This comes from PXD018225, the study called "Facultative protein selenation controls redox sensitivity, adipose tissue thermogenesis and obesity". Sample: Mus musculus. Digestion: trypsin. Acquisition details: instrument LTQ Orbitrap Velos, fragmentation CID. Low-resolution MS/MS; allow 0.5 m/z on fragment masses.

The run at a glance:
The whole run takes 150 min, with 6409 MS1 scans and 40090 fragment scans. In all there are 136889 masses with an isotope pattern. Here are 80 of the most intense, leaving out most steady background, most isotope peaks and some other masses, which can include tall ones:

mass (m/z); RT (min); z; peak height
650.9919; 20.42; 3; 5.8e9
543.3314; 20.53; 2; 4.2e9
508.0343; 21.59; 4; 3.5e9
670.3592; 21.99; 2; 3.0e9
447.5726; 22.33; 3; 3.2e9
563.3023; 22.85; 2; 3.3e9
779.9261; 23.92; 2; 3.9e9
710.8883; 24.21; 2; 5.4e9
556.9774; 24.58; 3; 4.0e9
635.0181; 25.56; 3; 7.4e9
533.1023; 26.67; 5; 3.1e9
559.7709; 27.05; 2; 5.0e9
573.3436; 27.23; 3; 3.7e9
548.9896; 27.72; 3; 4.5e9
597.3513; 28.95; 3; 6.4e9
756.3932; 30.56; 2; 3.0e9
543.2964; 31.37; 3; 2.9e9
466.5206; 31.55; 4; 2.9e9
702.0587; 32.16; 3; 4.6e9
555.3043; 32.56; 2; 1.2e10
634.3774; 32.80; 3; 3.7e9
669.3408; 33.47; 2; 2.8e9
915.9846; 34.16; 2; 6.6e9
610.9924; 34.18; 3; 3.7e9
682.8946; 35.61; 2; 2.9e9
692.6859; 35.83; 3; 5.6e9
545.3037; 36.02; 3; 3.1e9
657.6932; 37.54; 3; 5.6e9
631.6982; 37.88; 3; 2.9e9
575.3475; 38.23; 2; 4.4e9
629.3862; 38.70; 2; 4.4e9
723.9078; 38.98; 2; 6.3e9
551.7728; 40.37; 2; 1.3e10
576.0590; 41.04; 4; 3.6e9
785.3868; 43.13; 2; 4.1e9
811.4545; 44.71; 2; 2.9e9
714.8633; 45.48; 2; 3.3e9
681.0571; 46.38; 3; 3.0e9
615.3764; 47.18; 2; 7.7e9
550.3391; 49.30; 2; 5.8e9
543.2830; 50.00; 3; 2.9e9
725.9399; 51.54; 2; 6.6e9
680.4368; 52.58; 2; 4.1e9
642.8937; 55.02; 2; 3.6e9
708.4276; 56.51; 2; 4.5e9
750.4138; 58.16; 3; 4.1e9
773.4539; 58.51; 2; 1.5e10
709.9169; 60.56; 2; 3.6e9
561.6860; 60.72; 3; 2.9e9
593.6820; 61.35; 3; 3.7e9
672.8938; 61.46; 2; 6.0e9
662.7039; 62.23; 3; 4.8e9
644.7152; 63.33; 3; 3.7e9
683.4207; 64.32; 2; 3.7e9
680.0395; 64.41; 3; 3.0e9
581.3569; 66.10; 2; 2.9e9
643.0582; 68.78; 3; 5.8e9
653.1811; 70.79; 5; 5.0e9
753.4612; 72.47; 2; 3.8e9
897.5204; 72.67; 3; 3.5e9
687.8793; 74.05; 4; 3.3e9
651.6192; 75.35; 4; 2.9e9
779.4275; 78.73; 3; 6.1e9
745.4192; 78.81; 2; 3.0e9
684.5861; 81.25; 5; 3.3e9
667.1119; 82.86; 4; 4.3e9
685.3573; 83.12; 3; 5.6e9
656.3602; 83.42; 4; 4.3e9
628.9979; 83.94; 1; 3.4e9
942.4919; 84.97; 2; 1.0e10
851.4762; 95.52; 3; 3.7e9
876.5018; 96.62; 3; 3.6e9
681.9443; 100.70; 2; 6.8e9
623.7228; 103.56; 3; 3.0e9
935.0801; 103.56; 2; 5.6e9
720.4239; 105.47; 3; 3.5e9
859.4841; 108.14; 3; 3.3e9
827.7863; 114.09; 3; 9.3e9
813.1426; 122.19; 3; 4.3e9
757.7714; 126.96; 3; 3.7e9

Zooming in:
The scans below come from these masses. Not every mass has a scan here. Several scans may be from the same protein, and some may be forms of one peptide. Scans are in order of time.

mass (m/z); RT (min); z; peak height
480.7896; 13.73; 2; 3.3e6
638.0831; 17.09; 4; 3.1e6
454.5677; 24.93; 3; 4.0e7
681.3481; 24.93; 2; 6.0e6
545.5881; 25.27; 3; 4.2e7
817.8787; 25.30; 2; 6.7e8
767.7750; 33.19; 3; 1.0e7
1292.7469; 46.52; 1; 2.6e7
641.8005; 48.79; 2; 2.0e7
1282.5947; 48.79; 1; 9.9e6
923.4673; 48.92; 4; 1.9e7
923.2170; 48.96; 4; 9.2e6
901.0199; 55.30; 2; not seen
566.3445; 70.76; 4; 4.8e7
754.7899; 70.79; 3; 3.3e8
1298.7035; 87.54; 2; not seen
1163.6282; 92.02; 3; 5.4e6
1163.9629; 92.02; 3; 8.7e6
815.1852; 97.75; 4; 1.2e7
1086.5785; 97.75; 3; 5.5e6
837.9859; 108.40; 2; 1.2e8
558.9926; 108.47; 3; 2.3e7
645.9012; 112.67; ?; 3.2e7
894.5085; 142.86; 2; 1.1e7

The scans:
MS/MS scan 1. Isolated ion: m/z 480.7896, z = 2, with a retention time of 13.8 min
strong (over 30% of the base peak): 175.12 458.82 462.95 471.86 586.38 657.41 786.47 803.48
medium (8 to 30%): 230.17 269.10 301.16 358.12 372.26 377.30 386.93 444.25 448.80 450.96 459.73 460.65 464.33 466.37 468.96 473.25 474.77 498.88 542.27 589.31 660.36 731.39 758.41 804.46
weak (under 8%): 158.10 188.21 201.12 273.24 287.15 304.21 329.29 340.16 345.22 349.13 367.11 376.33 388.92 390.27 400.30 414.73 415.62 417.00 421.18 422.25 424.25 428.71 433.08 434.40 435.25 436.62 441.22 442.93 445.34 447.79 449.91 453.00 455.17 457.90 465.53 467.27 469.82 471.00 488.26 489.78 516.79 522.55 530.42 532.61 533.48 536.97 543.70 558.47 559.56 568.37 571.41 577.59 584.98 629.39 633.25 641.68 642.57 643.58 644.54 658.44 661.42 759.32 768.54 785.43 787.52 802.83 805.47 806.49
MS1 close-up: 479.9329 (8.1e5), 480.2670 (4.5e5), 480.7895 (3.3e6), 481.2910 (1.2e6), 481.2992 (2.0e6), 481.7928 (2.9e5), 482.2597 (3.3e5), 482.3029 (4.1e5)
Peak annotations: y1 +R at 175.12 | y2 +E at 304.21 | y4 +LA at 488.26 | y6 +TA at 660.36 | b1 +[TMT6plex]-A at 301.16 | b3 +TA at 473.25 | b4 +L at 586.38 | b5 +A at 657.41 | b6 +E at 786.47 | y1-NH3 at 158.10 | y2-NH3 at 287.15 | y3-NH3 at 358.12 | y5-NH3 at 542.27 | b4-H2O at 568.37 | b6-H2O at 768.54 | a1 at 273.24 | a6 at 758.41 | precursor-H2O++ at 471.86 | b5 iso1 at 658.44 | y6 iso1 at 661.42 | b6 iso1 at 787.52
Match: [TMT6plex]-ATALAER 75%; another sequence or form 25%
Source protein: Solute carrier family 22 member 3 (Slc22a3, Q9WTW5), if the peptide is right

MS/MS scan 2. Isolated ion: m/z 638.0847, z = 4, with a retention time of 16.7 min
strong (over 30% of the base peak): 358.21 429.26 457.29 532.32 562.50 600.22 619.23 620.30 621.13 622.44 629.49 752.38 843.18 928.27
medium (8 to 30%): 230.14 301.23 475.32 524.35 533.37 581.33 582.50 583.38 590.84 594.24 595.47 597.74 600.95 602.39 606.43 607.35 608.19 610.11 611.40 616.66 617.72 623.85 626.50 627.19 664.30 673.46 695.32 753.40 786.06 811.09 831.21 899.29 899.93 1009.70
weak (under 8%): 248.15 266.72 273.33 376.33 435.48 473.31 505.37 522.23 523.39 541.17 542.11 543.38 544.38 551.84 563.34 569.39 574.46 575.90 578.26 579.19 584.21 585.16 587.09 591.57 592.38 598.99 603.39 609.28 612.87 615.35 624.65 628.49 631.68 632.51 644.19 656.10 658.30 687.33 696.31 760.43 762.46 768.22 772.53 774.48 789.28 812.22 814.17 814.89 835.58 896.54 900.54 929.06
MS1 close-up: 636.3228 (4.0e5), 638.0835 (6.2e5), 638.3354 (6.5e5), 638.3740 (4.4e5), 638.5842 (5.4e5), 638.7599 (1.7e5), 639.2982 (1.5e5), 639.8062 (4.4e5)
Peak annotations: nothing assigned
Match: none found

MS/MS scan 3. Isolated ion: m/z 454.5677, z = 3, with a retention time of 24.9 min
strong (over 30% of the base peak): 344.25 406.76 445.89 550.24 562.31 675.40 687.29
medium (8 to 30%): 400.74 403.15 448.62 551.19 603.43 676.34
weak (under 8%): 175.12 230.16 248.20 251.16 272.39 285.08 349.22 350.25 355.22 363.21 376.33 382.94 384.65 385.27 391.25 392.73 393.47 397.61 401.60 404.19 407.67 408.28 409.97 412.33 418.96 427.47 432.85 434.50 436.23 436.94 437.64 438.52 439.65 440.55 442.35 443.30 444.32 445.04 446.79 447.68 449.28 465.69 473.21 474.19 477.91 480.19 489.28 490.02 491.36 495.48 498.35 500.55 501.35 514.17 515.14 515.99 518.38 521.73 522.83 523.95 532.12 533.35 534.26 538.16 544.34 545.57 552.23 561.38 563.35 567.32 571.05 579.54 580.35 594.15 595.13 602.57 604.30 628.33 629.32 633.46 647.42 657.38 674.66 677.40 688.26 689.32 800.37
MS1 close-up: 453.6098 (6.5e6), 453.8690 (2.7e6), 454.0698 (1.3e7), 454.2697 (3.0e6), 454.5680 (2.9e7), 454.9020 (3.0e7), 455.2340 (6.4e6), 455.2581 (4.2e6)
Peak annotations: y2 +C[Nethylmaleimide]R at 403.15 | y3 +F at 550.24 | y4 +H at 687.29 | y4++ at 344.25 | y5 +L at 800.37 | y5++ at 400.74 | y6++ +A at 436.23 | b3 +[TMT6plex]-SSS at 491.36 | b4 +A at 562.31 | b5 +L at 675.40 | b6++ +H at 406.76 | b3-H2O at 473.21 | b4-H2O at 544.34 | precursor-H2O+++ at 448.62 | y3 iso1 at 551.19 | b4 iso1 at 563.35 | b5 iso1 at 676.34 | y4 iso1 at 688.26
Match: [TMT6plex]-SSSALHFC[Nethylmaleimide]R 99%
Source protein: Corrinoid adenosyltransferase MMAB (Mmab, Q9D273)

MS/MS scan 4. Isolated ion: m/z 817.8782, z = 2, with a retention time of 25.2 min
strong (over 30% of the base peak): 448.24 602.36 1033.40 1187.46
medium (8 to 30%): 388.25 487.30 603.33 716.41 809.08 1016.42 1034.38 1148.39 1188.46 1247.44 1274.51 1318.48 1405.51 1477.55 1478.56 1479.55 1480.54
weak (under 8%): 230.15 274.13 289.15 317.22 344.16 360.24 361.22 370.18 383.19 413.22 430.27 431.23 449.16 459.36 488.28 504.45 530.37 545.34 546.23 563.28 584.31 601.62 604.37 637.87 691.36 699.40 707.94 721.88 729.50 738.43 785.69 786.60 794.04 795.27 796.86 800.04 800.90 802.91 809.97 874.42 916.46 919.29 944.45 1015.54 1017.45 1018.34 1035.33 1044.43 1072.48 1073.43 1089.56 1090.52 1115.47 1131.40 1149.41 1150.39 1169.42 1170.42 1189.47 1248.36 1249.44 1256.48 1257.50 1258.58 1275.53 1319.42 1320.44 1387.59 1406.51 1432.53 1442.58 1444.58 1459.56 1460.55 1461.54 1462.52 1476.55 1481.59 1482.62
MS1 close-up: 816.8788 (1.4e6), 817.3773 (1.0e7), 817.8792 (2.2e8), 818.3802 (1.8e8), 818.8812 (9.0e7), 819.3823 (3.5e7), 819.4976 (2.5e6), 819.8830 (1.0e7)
Peak annotations: y2 +WR at 361.22 | y3 +S at 448.24 | y4 +D at 563.28 | y5 +Q at 691.36 | y6 +C[Nethylmaleimide] at 919.29 | y7 +N at 1033.40 | y8 +D at 1148.39 | y9 +V at 1247.44 | y10 +A at 1318.48 | b1 +[TMT6plex]-S at 317.22 | b2 +A at 388.25 | b3 +V at 487.30 | b4 +D at 602.36 | b5 +N at 716.41 | b6 +C[Nethylmaleimide] at 944.45 | b7 +Q at 1072.48 | b8 +D at 1187.46 | b9 +S at 1274.51 | b10 +W at 1460.55 | y2-NH3 at 344.16 | y7-NH3 at 1016.42 | b8-H2O at 1169.42 | b8-NH3 at 1170.42 | b9-H2O at 1256.48 | b10-H2O at 1442.58 | a2 at 360.24 | a3 at 459.36 | a10 at 1432.53 | precursor-H2O++ at 809.08 | y3 iso1 at 449.16 | b3 iso1 at 488.28 | b4 iso1 at 603.33 | y7-NH3 iso1 at 1017.45 | y7 iso1 at 1034.38 | b7 iso1 at 1073.43 | y8 iso1 at 1149.41 | b8 iso1 at 1188.46 | y9 iso1 at 1248.36 | b9 iso1 at 1275.53 | y10 iso1 at 1319.42 | b10 iso1 at 1461.54
Match: [TMT6plex]-SAVDNC[Nethylmaleimide]QDSWR 99%
Source protein: 6-phosphogluconate dehydrogenase, decarboxylating (Pgd, Q9DCD0)

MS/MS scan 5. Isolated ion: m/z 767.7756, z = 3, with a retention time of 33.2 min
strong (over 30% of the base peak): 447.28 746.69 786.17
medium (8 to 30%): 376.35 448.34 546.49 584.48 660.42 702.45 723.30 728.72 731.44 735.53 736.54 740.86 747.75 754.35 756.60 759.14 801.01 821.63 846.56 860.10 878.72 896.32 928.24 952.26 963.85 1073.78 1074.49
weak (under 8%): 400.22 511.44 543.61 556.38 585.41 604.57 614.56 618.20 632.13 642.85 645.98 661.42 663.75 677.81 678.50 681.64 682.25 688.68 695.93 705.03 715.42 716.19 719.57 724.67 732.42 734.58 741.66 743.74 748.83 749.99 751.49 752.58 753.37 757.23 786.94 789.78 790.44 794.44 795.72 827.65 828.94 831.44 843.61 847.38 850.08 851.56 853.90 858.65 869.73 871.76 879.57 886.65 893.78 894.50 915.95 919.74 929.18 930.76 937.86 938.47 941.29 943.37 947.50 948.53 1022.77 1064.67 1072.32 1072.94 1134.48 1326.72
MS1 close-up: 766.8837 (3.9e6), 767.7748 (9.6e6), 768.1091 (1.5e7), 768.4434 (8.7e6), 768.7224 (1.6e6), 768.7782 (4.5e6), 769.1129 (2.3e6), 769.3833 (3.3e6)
Peak annotations: y1 +K[TMT6plex] at 376.35 | y2 +A at 447.28 | y3 +V at 546.49 | y4 +N at 660.42 | y5 +A at 731.44 | y6 +D at 846.56 | y7 +T at 947.50 | y12++ at 754.35 | b3 +[TMT6plex]-RVV at 584.48 | b5 +PL at 794.44 | b11++ at 728.72 | b12++ +D at 786.17 | b13++ +A at 821.63 | b14++ +N at 878.72 | b15++ +V at 928.24 | b16++ +A at 963.85 | a3 at 556.38 | y2 iso1 at 448.34 | y4 iso1 at 661.42 | y5 iso1 at 732.42 | y6 iso1 at 847.38 | y7 iso1 at 948.53
Match: [TMT6plex]-RVVPLVQM[Oxidation]GETDANVAK[TMT6plex] 99%
Source protein: Corrinoid adenosyltransferase MMAB (Mmab, Q9D273)

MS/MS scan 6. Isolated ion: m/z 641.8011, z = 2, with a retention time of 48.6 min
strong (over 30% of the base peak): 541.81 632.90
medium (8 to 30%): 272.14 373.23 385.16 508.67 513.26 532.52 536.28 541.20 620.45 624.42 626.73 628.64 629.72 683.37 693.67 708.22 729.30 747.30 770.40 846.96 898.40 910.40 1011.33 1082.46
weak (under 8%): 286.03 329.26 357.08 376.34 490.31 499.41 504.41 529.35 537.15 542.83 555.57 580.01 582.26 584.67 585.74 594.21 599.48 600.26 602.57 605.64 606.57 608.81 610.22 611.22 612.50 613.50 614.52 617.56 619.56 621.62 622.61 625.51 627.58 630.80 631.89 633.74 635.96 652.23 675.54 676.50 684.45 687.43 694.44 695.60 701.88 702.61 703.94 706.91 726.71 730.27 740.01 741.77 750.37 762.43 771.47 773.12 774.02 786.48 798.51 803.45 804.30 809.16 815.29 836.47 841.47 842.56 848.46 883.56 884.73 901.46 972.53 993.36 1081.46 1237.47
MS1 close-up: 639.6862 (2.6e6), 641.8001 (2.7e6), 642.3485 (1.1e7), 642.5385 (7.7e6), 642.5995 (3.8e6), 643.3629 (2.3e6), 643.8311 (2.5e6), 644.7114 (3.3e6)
Peak annotations: y2 +PR at 272.14 | y3 +T at 373.23 | y4 +Y at 536.28 | y5 +F at 683.37 | y6 +S at 770.40 | y7 +Q at 898.40 | b2 +C[Nethylmaleimide]G at 286.03 | b3 +V at 385.16 | b4 +Q at 513.26 | b5 +S at 600.26 | b6 +F at 747.30 | b7 +Y at 910.40 | b8 +T at 1011.33 | b5-H2O at 582.26 | b6-H2O at 729.30 | b8-H2O at 993.36 | a3 at 357.08 | precursor-H2O++ at 632.90 | y4 iso1 at 537.15 | y5 iso1 at 684.45 | y6 iso1 at 771.47
Match: C[Nethylmaleimide]GVQSFYTPR 99%
Source protein: Centromere protein V (Cenpv, Q9CXS4)

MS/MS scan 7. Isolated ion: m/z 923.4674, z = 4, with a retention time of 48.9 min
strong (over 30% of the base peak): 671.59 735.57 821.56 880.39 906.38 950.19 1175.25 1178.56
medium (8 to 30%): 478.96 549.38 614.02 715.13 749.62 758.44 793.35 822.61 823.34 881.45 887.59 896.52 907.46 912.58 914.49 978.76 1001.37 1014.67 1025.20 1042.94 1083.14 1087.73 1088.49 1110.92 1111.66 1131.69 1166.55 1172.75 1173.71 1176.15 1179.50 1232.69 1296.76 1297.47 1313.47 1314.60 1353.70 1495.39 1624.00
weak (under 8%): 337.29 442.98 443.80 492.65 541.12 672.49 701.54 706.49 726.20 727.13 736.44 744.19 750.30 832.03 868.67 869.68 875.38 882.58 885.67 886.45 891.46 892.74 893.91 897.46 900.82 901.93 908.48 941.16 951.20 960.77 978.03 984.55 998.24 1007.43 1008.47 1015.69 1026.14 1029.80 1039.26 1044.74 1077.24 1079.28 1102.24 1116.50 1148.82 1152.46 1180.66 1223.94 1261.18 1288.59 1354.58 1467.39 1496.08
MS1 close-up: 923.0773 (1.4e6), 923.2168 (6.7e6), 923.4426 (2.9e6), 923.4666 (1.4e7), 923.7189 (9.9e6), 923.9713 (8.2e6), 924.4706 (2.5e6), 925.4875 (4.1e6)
Peak annotations: y7 at 758.44 | y8 +E at 887.59 | y10 +VT at 1087.73 | y12 +PE at 1313.47 | y13++ +R at 735.57 | y15++ +GD at 821.56 | y18++ +GAE at 950.19 | y19++ +E at 1014.67 | y20++ +F at 1088.49 | y21++ +S at 1131.69 | y22++ +S at 1175.25 | y23++ +D at 1232.69 | y24++ +E at 1297.47 | y25++ +L at 1353.70 | y28++ +PSV at 1495.39 | b2 +[TMT6plex]-NK[TMT6plex] at 701.54 | b4 +PS at 885.67 | b5 +V at 984.55 | b6++ +L at 549.38 | b7++ +E at 614.02 | b9++ +DS at 715.13 | b11++ +SF at 832.03 | b12++ +E at 896.52 | b15++ +GAE at 1025.20 | b26++ at 1624.00 | b26+++ at 1083.14 | b29+++ +PGD at 1172.75 | y17-H2O++ at 912.58 | b8++ or y6 at 671.59 | b18+++ or y14++ at 793.35 | y12 iso1 at 1314.60
Match: [TMT6plex]-NK[TMT6plex]PSVLEDSSFEGAEGDRPEVTESINPGDR at M+1 98%
Source protein: Lysosomal-trafficking regulator (Lyst, P97412)

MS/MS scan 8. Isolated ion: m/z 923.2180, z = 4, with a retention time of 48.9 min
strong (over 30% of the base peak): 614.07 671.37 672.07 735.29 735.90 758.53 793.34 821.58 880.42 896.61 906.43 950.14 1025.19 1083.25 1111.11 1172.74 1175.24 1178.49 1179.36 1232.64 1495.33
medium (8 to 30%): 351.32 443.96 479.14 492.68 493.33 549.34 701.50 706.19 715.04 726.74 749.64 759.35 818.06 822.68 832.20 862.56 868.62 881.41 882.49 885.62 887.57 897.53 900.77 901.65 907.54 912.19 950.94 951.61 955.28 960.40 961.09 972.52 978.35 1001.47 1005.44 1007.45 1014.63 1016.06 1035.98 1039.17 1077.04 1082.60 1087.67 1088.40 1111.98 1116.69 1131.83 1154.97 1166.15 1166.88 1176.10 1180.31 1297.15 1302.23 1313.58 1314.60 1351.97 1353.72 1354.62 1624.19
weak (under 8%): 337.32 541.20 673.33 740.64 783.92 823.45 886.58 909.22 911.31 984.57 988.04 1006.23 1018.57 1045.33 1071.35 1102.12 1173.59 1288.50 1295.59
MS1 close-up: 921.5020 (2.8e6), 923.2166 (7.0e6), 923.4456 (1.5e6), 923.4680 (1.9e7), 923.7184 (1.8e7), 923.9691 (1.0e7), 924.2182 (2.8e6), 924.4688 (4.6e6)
Peak annotations: y6 at 671.37 | y7 +S at 758.53 | y10 +VTE at 1087.67 | y12 +PE at 1313.58 | y13++ +R at 735.29 | y15++ +GD at 821.58 | y18++ +GAE at 950.14 | y19++ +E at 1014.63 | y20++ +F at 1088.40 | y21++ +S at 1131.83 | y22++ +S at 1175.24 | y23++ +D at 1232.64 | y24++ +E at 1297.15 | y25++ +L at 1353.72 | y28++ +PSV at 1495.33 | b2 +[TMT6plex]-NK[TMT6plex] at 701.50 | b2++ at 351.32 | b4 +PS at 885.62 | b5 +V at 984.57 | b6++ +L at 549.34 | b7++ +E at 614.07 | b9++ +DS at 715.04 | b11++ +SF at 832.20 | b12++ +E at 896.61 | b15++ +GAE at 1025.19 | b17++ +GD at 1111.11 | b20++ +RPE at 1302.23 | b21++ +V at 1351.97 | b21+++ at 901.65 | b23+++ +TE at 978.35 | b24+++ +S at 1007.45 | b26++ +IN at 1624.19 | b26+++ at 1083.25 | b29+++ +PGD at 1172.74 | y5-NH3 at 541.20 | y12-H2O at 1295.59 | b15-H2O++ at 1016.06 | b17-H2O++ at 1102.12 | a2 at 673.33 | b18+++ or y14++ at 793.34 | b4-NH3 or b20+++ at 868.62 | y7 iso1 at 759.35 | y12 iso1 at 1314.60
Match: [TMT6plex]-NK[TMT6plex]PSVLEDSSFEGAEGDRPEVTESINPGDR 99%
Source protein: Lysosomal-trafficking regulator (Lyst, P97412)

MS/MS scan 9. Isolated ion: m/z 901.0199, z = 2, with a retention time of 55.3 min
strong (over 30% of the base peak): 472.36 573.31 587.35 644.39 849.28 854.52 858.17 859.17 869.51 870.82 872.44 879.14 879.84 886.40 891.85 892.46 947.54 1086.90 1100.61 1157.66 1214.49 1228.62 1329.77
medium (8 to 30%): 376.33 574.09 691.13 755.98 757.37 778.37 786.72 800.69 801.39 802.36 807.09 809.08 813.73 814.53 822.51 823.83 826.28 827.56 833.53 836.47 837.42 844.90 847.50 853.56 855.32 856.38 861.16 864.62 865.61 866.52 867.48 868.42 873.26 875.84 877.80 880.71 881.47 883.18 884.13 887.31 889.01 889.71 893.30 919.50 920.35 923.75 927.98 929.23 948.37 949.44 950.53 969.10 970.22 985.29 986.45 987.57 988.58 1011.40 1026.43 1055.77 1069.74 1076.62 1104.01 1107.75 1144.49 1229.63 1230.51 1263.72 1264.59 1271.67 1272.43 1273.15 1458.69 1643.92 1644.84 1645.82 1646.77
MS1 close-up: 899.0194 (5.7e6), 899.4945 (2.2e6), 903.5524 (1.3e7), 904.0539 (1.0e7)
Peak annotations: y1 +K[TMT6plex] at 376.33 | y3 +PN at 587.35 | y4 +G at 644.39 | y5 +L at 757.37 | y6 +P at 854.52 | y9 +PYN at 1228.62 | y10 +T at 1329.77 | y11 +E at 1458.69 | b2 +[TMT6plex]-IE at 472.36 | b3 +T at 573.31 | b5 +PY at 833.53 | b6 +N at 947.54 | b8 +PL at 1157.66 | precursor-H2O++ at 891.85 | b6 iso1 at 948.37 | y9 iso1 at 1229.63
Match: [TMT6plex]-IETPYNPLGPNK[TMT6plex] 99%
Source protein: 4632419I22Rik protein (Brip1os, Q6NXM5)

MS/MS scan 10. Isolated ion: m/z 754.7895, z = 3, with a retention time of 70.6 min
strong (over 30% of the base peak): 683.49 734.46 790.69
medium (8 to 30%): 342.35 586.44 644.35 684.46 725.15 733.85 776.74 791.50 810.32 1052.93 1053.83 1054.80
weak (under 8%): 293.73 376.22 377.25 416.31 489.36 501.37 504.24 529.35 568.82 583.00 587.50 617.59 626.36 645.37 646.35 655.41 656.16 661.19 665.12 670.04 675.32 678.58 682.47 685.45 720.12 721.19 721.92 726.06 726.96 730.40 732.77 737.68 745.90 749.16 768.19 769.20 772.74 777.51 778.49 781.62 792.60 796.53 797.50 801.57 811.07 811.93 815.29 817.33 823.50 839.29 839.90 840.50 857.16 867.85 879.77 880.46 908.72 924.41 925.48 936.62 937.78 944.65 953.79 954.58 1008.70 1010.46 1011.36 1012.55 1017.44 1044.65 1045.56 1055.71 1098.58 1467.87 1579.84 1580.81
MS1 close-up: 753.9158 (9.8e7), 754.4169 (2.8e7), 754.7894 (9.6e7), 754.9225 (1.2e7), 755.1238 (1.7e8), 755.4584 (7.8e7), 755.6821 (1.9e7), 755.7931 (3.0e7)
Peak annotations: y1 +K[TMT6plex] at 376.22 | y2 +L at 489.36 | y3 +P at 586.44 | y4 +P at 683.49 | y4++ at 342.35 | y5 +L at 796.53 | y10++ at 810.32 | b3 +[TMT6plex]-WID at 644.35 | b5++ +K[TMT6plex]Y at 583.00 | b7++ +SS at 670.04 | b8++ +Q at 733.85 | b9 +L at 1579.84 | b9++ at 790.69 | b8-H2O++ at 725.15 | b9-H2O++ at 781.62 | y1 iso1 at 377.25 | y3 iso1 at 587.50 | b3 iso1 at 645.37 | y4 iso1 at 684.46
Match: [TMT6plex]-WIDK[TMT6plex]YSSQLPPLK[TMT6plex] 99%
Source protein: Corrinoid adenosyltransferase MMAB (Mmab, Q9D273)

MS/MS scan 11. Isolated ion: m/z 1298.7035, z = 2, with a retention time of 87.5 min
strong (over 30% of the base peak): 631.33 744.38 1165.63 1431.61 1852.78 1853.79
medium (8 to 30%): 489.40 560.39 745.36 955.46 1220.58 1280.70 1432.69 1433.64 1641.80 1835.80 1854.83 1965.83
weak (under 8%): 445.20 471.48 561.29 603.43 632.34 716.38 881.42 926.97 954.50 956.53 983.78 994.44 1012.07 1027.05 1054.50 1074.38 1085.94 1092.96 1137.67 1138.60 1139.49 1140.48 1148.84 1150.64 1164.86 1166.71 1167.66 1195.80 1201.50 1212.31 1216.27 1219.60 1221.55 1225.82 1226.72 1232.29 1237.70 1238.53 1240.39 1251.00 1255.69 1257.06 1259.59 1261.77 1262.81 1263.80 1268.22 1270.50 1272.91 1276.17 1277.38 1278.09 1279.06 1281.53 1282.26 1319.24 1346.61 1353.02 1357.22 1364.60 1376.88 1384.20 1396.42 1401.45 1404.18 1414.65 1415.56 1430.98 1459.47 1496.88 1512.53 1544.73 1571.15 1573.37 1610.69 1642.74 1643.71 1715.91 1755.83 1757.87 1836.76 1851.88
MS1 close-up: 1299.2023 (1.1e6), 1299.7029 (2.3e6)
Peak annotations: y4 at 881.42 | y5 +I at 994.44 | y7 +PE at 1220.58 | y9 +PN at 1431.61 | y10 +I at 1544.73 | y11 +P at 1641.80 | y12 +N at 1755.83 | y13 +P at 1852.78 | y13++ at 926.97 | y14 +L at 1965.83 | y16++ +AA at 1054.50 | b3 +[TMT6plex]-STA at 489.40 | b4 +A at 560.39 | b5 +A at 631.33 | b6 +L at 744.38 | b8 +PN at 955.46 | b10 +PI at 1165.63 | b11 +P at 1262.81 | b15 at 1715.91 | y9-NH3 at 1414.65 | y13-NH3 at 1835.80 | a10 at 1137.67 | b4 iso1 at 561.29 | b5 iso1 at 632.34 | b6 iso1 at 745.36 | b8 iso1 at 956.53 | b10 iso1 at 1166.71 | y7 iso1 at 1221.55 | y9-NH3 iso1 at 1415.56 | y9 iso1 at 1432.69 | y11 iso1 at 1642.74 | y13-NH3 iso1 at 1836.76 | y13 iso1 at 1853.79
Match: [TMT6plex]-STAAALPNPIPNPEIC[Nethylmaleimide]YNK[TMT6plex] 99%
Source protein: Aldehyde dehydrogenase X, mitochondrial (Aldh1b1, Q9CZS1)

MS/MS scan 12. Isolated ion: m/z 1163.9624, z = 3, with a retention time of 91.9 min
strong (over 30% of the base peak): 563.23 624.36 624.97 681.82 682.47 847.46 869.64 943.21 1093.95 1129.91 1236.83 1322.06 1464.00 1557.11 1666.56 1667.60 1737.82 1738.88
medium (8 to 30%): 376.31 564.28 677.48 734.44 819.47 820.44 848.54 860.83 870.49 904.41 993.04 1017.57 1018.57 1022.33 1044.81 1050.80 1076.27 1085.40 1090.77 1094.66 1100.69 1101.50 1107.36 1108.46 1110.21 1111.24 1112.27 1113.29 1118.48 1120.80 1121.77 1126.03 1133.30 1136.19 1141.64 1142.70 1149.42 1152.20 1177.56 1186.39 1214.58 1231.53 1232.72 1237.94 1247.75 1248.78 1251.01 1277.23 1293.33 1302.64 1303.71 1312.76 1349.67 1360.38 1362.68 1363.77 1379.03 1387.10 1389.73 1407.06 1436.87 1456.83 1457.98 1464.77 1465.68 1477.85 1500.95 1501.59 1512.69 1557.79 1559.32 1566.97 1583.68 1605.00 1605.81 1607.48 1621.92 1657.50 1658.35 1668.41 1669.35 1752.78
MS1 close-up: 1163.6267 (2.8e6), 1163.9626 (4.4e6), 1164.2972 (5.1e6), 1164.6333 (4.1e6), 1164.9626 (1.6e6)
Peak annotations: y1 +K[TMT6plex] at 376.31 | y7 at 1247.75 | y7++ at 624.36 | y8 +D at 1362.68 | y9 +D at 1477.85 | y11 +PY at 1737.82 | y11++ at 869.64 | y12++ +F at 943.21 | y14++ +GT at 1022.33 | y15++ +G at 1050.80 | y16++ +S at 1093.95 | y17++ +A at 1129.91 | y18++ +L at 1186.39 | y19++ +T at 1236.83 | y20++ +L at 1293.33 | y21++ +G at 1322.06 | y24++ +NGI at 1464.00 | b3 +[TMT6plex]-FAD at 563.23 | b5 +NG at 734.44 | b6 +I at 847.46 | b7 +G at 904.41 | b8 +L at 1017.57 | b9 +T at 1118.48 | b11 +LA at 1302.64 | b12 +S at 1389.73 | b25++ at 1500.95 | b26++ +I at 1557.79 | b10-NH3 at 1214.58 | y14+++ or y8++ at 681.82 | b3 iso1 at 564.28 | b6 iso1 at 848.54 | b8 iso1 at 1018.57 | y7 iso1 at 1248.78 | b11 iso1 at 1303.71 | y11 iso1 at 1738.88
Match: [TMT6plex]-FADNGIGLTLASGGTFPYDDGSK[TMT6plex]QEIK[TMT6plex] at M+1 99%
Source protein: Cell migration-inducing and hyaluronan-binding protein (Cemip, Q8BI06)

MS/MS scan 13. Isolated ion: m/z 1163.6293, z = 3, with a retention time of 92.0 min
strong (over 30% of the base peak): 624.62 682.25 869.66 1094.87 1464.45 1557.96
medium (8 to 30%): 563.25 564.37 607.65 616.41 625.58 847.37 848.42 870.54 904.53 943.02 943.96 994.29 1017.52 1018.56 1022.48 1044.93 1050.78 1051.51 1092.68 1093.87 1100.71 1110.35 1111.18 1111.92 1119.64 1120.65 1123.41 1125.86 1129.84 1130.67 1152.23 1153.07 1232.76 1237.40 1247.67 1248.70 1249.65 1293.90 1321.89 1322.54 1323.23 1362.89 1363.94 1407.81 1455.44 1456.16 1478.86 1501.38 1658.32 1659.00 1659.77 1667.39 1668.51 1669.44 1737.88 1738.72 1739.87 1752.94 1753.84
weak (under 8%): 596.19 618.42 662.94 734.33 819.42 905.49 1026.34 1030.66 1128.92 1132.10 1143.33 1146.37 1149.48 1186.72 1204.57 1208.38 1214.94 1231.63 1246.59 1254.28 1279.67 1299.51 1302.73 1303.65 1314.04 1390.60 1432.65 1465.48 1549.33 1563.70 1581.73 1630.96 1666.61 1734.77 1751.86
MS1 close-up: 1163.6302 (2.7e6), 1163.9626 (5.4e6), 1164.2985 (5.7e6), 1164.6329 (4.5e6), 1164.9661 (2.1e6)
Peak annotations: y3 +EIK[TMT6plex] at 618.42 | y7 at 1247.67 | y7++ at 624.62 | y8 +D at 1362.89 | y11 +PYD at 1737.88 | y11++ at 869.66 | y12++ +F at 943.02 | y14++ +GT at 1022.48 | y15++ +G at 1050.78 | y17++ +AS at 1129.84 | y21++ at 1321.89 | b3 +[TMT6plex]-FAD at 563.25 | b5 +NG at 734.33 | b6 +I at 847.37 | b7 +G at 904.53 | b8 +L at 1017.52 | b10 +TL at 1231.63 | b11 +A at 1302.73 | b16 at 1751.86 | b7 iso1 at 905.49 | y7 iso1 at 1248.70
Match: [TMT6plex]-FADNGIGLTLASGGTFPYDDGSK[TMT6plex]QEIK[TMT6plex] 99%
Source protein: Cell migration-inducing and hyaluronan-binding protein (Cemip, Q8BI06)

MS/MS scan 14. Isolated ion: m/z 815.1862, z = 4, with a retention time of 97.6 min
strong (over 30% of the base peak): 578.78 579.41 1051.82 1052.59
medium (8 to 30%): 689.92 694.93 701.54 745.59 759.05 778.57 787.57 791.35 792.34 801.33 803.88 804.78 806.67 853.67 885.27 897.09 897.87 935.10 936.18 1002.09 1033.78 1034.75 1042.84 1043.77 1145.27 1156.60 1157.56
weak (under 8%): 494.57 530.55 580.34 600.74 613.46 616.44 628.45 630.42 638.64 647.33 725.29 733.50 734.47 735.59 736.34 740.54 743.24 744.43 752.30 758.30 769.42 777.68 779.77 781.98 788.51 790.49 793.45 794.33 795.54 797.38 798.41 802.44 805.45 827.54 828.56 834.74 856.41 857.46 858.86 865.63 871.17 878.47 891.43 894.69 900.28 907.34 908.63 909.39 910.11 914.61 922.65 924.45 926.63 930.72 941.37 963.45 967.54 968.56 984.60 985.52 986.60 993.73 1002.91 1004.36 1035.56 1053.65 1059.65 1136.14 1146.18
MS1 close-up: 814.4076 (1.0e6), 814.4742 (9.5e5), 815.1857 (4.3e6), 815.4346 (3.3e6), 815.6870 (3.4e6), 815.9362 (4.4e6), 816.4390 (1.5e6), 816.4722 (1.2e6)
Peak annotations: y4 at 647.33 | y8 at 1059.65 | y9 +P at 1156.60 | y9++ at 578.78 | y15++ at 885.27 | b6 at 856.41 | b7 +Q at 984.60 | b14++ at 853.67 | b15++ +S at 897.09 | b17++ +PI at 1002.09 | b18++ +V at 1051.82 | y9 iso1 at 1157.56
Match: [TMT6plex]-EAEALLQSM[Oxidation]GLTTDSPIVPPPMSPSSK[TMT6plex] 99%
Source protein: Cytoplasmic dynein 1 intermediate chain 2 (Dync1i2, O88487)

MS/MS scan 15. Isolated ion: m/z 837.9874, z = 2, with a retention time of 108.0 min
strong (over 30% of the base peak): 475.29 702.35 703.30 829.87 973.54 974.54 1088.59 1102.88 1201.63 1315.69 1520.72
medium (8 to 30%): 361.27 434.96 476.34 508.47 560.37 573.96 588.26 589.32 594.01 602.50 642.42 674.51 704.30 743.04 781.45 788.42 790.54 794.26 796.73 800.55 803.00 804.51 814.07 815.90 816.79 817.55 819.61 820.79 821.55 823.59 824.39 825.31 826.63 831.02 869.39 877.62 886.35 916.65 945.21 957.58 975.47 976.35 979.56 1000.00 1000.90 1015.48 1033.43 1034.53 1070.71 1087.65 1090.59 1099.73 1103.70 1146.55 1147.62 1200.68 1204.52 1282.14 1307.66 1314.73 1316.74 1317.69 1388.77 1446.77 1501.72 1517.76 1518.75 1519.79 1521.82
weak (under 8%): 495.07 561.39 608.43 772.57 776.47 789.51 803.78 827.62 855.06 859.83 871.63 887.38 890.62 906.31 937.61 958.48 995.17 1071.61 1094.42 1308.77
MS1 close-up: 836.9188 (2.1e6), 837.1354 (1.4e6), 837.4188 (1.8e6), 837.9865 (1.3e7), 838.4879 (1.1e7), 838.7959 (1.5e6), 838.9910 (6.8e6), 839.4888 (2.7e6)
Peak annotations: y6 at 642.42 | y9 +PSF at 973.54 | y10 +N at 1087.65 | y11 +L at 1200.68 | y12 +N at 1314.73 | b1 +[TMT6plex]-M at 361.27 | b2 +N at 475.29 | b3 +L at 588.26 | b4 +N at 702.35 | b6 +PS at 886.35 | b7 +F at 1033.43 | b8 +L at 1146.55 | y7-NH3 at 772.57 | b5-H2O at 781.45 | b6-NH3 at 869.39 | b7-H2O at 1015.48 | a3 at 560.37 | precursor-NH3++ at 829.87 | b2 iso1 at 476.34 | b6 iso1 at 887.38
Match: [TMT6plex]-MNLNPSFLGIALR 99%
Source protein: Polyisoprenoid diphosphate/phosphate phosphohydrolase PLPP6 (Plpp6, Q9D4F2)

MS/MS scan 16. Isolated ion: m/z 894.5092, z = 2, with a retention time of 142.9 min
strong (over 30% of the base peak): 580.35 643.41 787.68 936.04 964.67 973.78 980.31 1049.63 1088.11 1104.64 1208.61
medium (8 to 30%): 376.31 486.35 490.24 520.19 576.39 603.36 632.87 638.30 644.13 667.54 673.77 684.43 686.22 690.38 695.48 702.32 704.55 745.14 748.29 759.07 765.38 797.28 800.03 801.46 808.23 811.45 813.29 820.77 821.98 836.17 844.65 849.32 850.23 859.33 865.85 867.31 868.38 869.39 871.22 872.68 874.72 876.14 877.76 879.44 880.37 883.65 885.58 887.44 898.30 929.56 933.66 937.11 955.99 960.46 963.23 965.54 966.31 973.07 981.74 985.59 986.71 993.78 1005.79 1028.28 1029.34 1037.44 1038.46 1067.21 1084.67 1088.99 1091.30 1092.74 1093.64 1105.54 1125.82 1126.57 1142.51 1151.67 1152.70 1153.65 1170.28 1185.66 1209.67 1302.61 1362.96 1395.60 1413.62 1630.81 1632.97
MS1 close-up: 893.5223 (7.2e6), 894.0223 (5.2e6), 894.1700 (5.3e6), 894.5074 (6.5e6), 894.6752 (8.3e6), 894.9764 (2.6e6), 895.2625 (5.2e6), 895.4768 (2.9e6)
Peak annotations: y1 +K[TMT6plex] at 376.31 | y3 +GF at 580.35 | y4 +D at 695.48 | y7 +YLL at 1084.67 | y8 +T at 1185.66 | b2 +[TMT6plex]-EM at 490.24 | b3 +L at 603.36 | b7 at 1093.64 | b8 +D at 1208.61 | b5-H2O at 849.32 | precursor-H2O++ at 885.58 | b5-H2O iso1 at 850.23 | b8 iso1 at 1209.67
Match: [TMT6plex]-EMLTYLLDGFK[TMT6plex] 99%
Source protein: Lysosomal-trafficking regulator (Lyst, P97412)

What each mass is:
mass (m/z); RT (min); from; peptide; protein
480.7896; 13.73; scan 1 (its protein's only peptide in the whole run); [TMT6plex]-ATALAER (uncertain); Slc22a3, if the peptide is right (rests on one peptide)
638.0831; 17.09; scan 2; unlabelled; -
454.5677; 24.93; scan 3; [TMT6plex]-SSSALHFC[Nethylmaleimide]R; Mmab
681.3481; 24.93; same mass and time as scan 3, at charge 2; [TMT6plex]-SSSALHFC[Nethylmaleimide]R; Mmab
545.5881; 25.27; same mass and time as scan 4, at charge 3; [TMT6plex]-SAVDNC[Nethylmaleimide]QDSWR; Pgd
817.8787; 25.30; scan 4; [TMT6plex]-SAVDNC[Nethylmaleimide]QDSWR; Pgd
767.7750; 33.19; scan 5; [TMT6plex]-RVVPLVQM[Oxidation]GETDANVAK[TMT6plex]; Mmab
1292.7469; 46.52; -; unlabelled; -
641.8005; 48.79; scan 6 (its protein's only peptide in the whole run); C[Nethylmaleimide]GVQSFYTPR; Cenpv (rests on one peptide)
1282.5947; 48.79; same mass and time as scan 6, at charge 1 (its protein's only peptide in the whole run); C[Nethylmaleimide]GVQSFYTPR; Cenpv (rests on one peptide)
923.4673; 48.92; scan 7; [TMT6plex]-NK[TMT6plex]PSVLEDSSFEGAEGDRPEVTESINPGDR at M+1; Lyst
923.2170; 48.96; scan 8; [TMT6plex]-NK[TMT6plex]PSVLEDSSFEGAEGDRPEVTESINPGDR; Lyst
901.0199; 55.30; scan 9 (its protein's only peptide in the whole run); [TMT6plex]-IETPYNPLGPNK[TMT6plex]; Brip1os (rests on one peptide)
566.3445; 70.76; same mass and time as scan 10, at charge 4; [TMT6plex]-WIDK[TMT6plex]YSSQLPPLK[TMT6plex]; Mmab
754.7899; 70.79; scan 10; [TMT6plex]-WIDK[TMT6plex]YSSQLPPLK[TMT6plex]; Mmab
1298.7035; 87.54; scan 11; [TMT6plex]-STAAALPNPIPNPEIC[Nethylmaleimide]YNK[TMT6plex]; Aldh1b1
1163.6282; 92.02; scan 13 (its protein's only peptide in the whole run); [TMT6plex]-FADNGIGLTLASGGTFPYDDGSK[TMT6plex]QEIK[TMT6plex]; Cemip (rests on one peptide)
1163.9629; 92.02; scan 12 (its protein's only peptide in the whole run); [TMT6plex]-FADNGIGLTLASGGTFPYDDGSK[TMT6plex]QEIK[TMT6plex] at M+1; Cemip (rests on one peptide)
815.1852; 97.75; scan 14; [TMT6plex]-EAEALLQSM[Oxidation]GLTTDSPIVPPPMSPSSK[TMT6plex]; Dync1i2
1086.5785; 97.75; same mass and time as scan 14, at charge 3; [TMT6plex]-EAEALLQSM[Oxidation]GLTTDSPIVPPPMSPSSK[TMT6plex]; Dync1i2
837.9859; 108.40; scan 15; [TMT6plex]-MNLNPSFLGIALR; Plpp6
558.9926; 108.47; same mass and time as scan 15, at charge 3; [TMT6plex]-MNLNPSFLGIALR; Plpp6
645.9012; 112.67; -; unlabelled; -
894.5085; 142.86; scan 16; [TMT6plex]-EMLTYLLDGFK[TMT6plex]; Lyst

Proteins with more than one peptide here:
- Scans 3, 5 and 10: 3 peptides of Corrinoid adenosyltransferase MMAB (Mmab, Q9D273). These scans cover residues 150-162, 172-180 and 189-205 of its 237 residues.
- Scans 7, 8 and 16: 2 peptides of Lysosomal-trafficking regulator (Lyst, P97412). These scans cover residues 1495-1524 and 2691-2701 of its 3788 residues.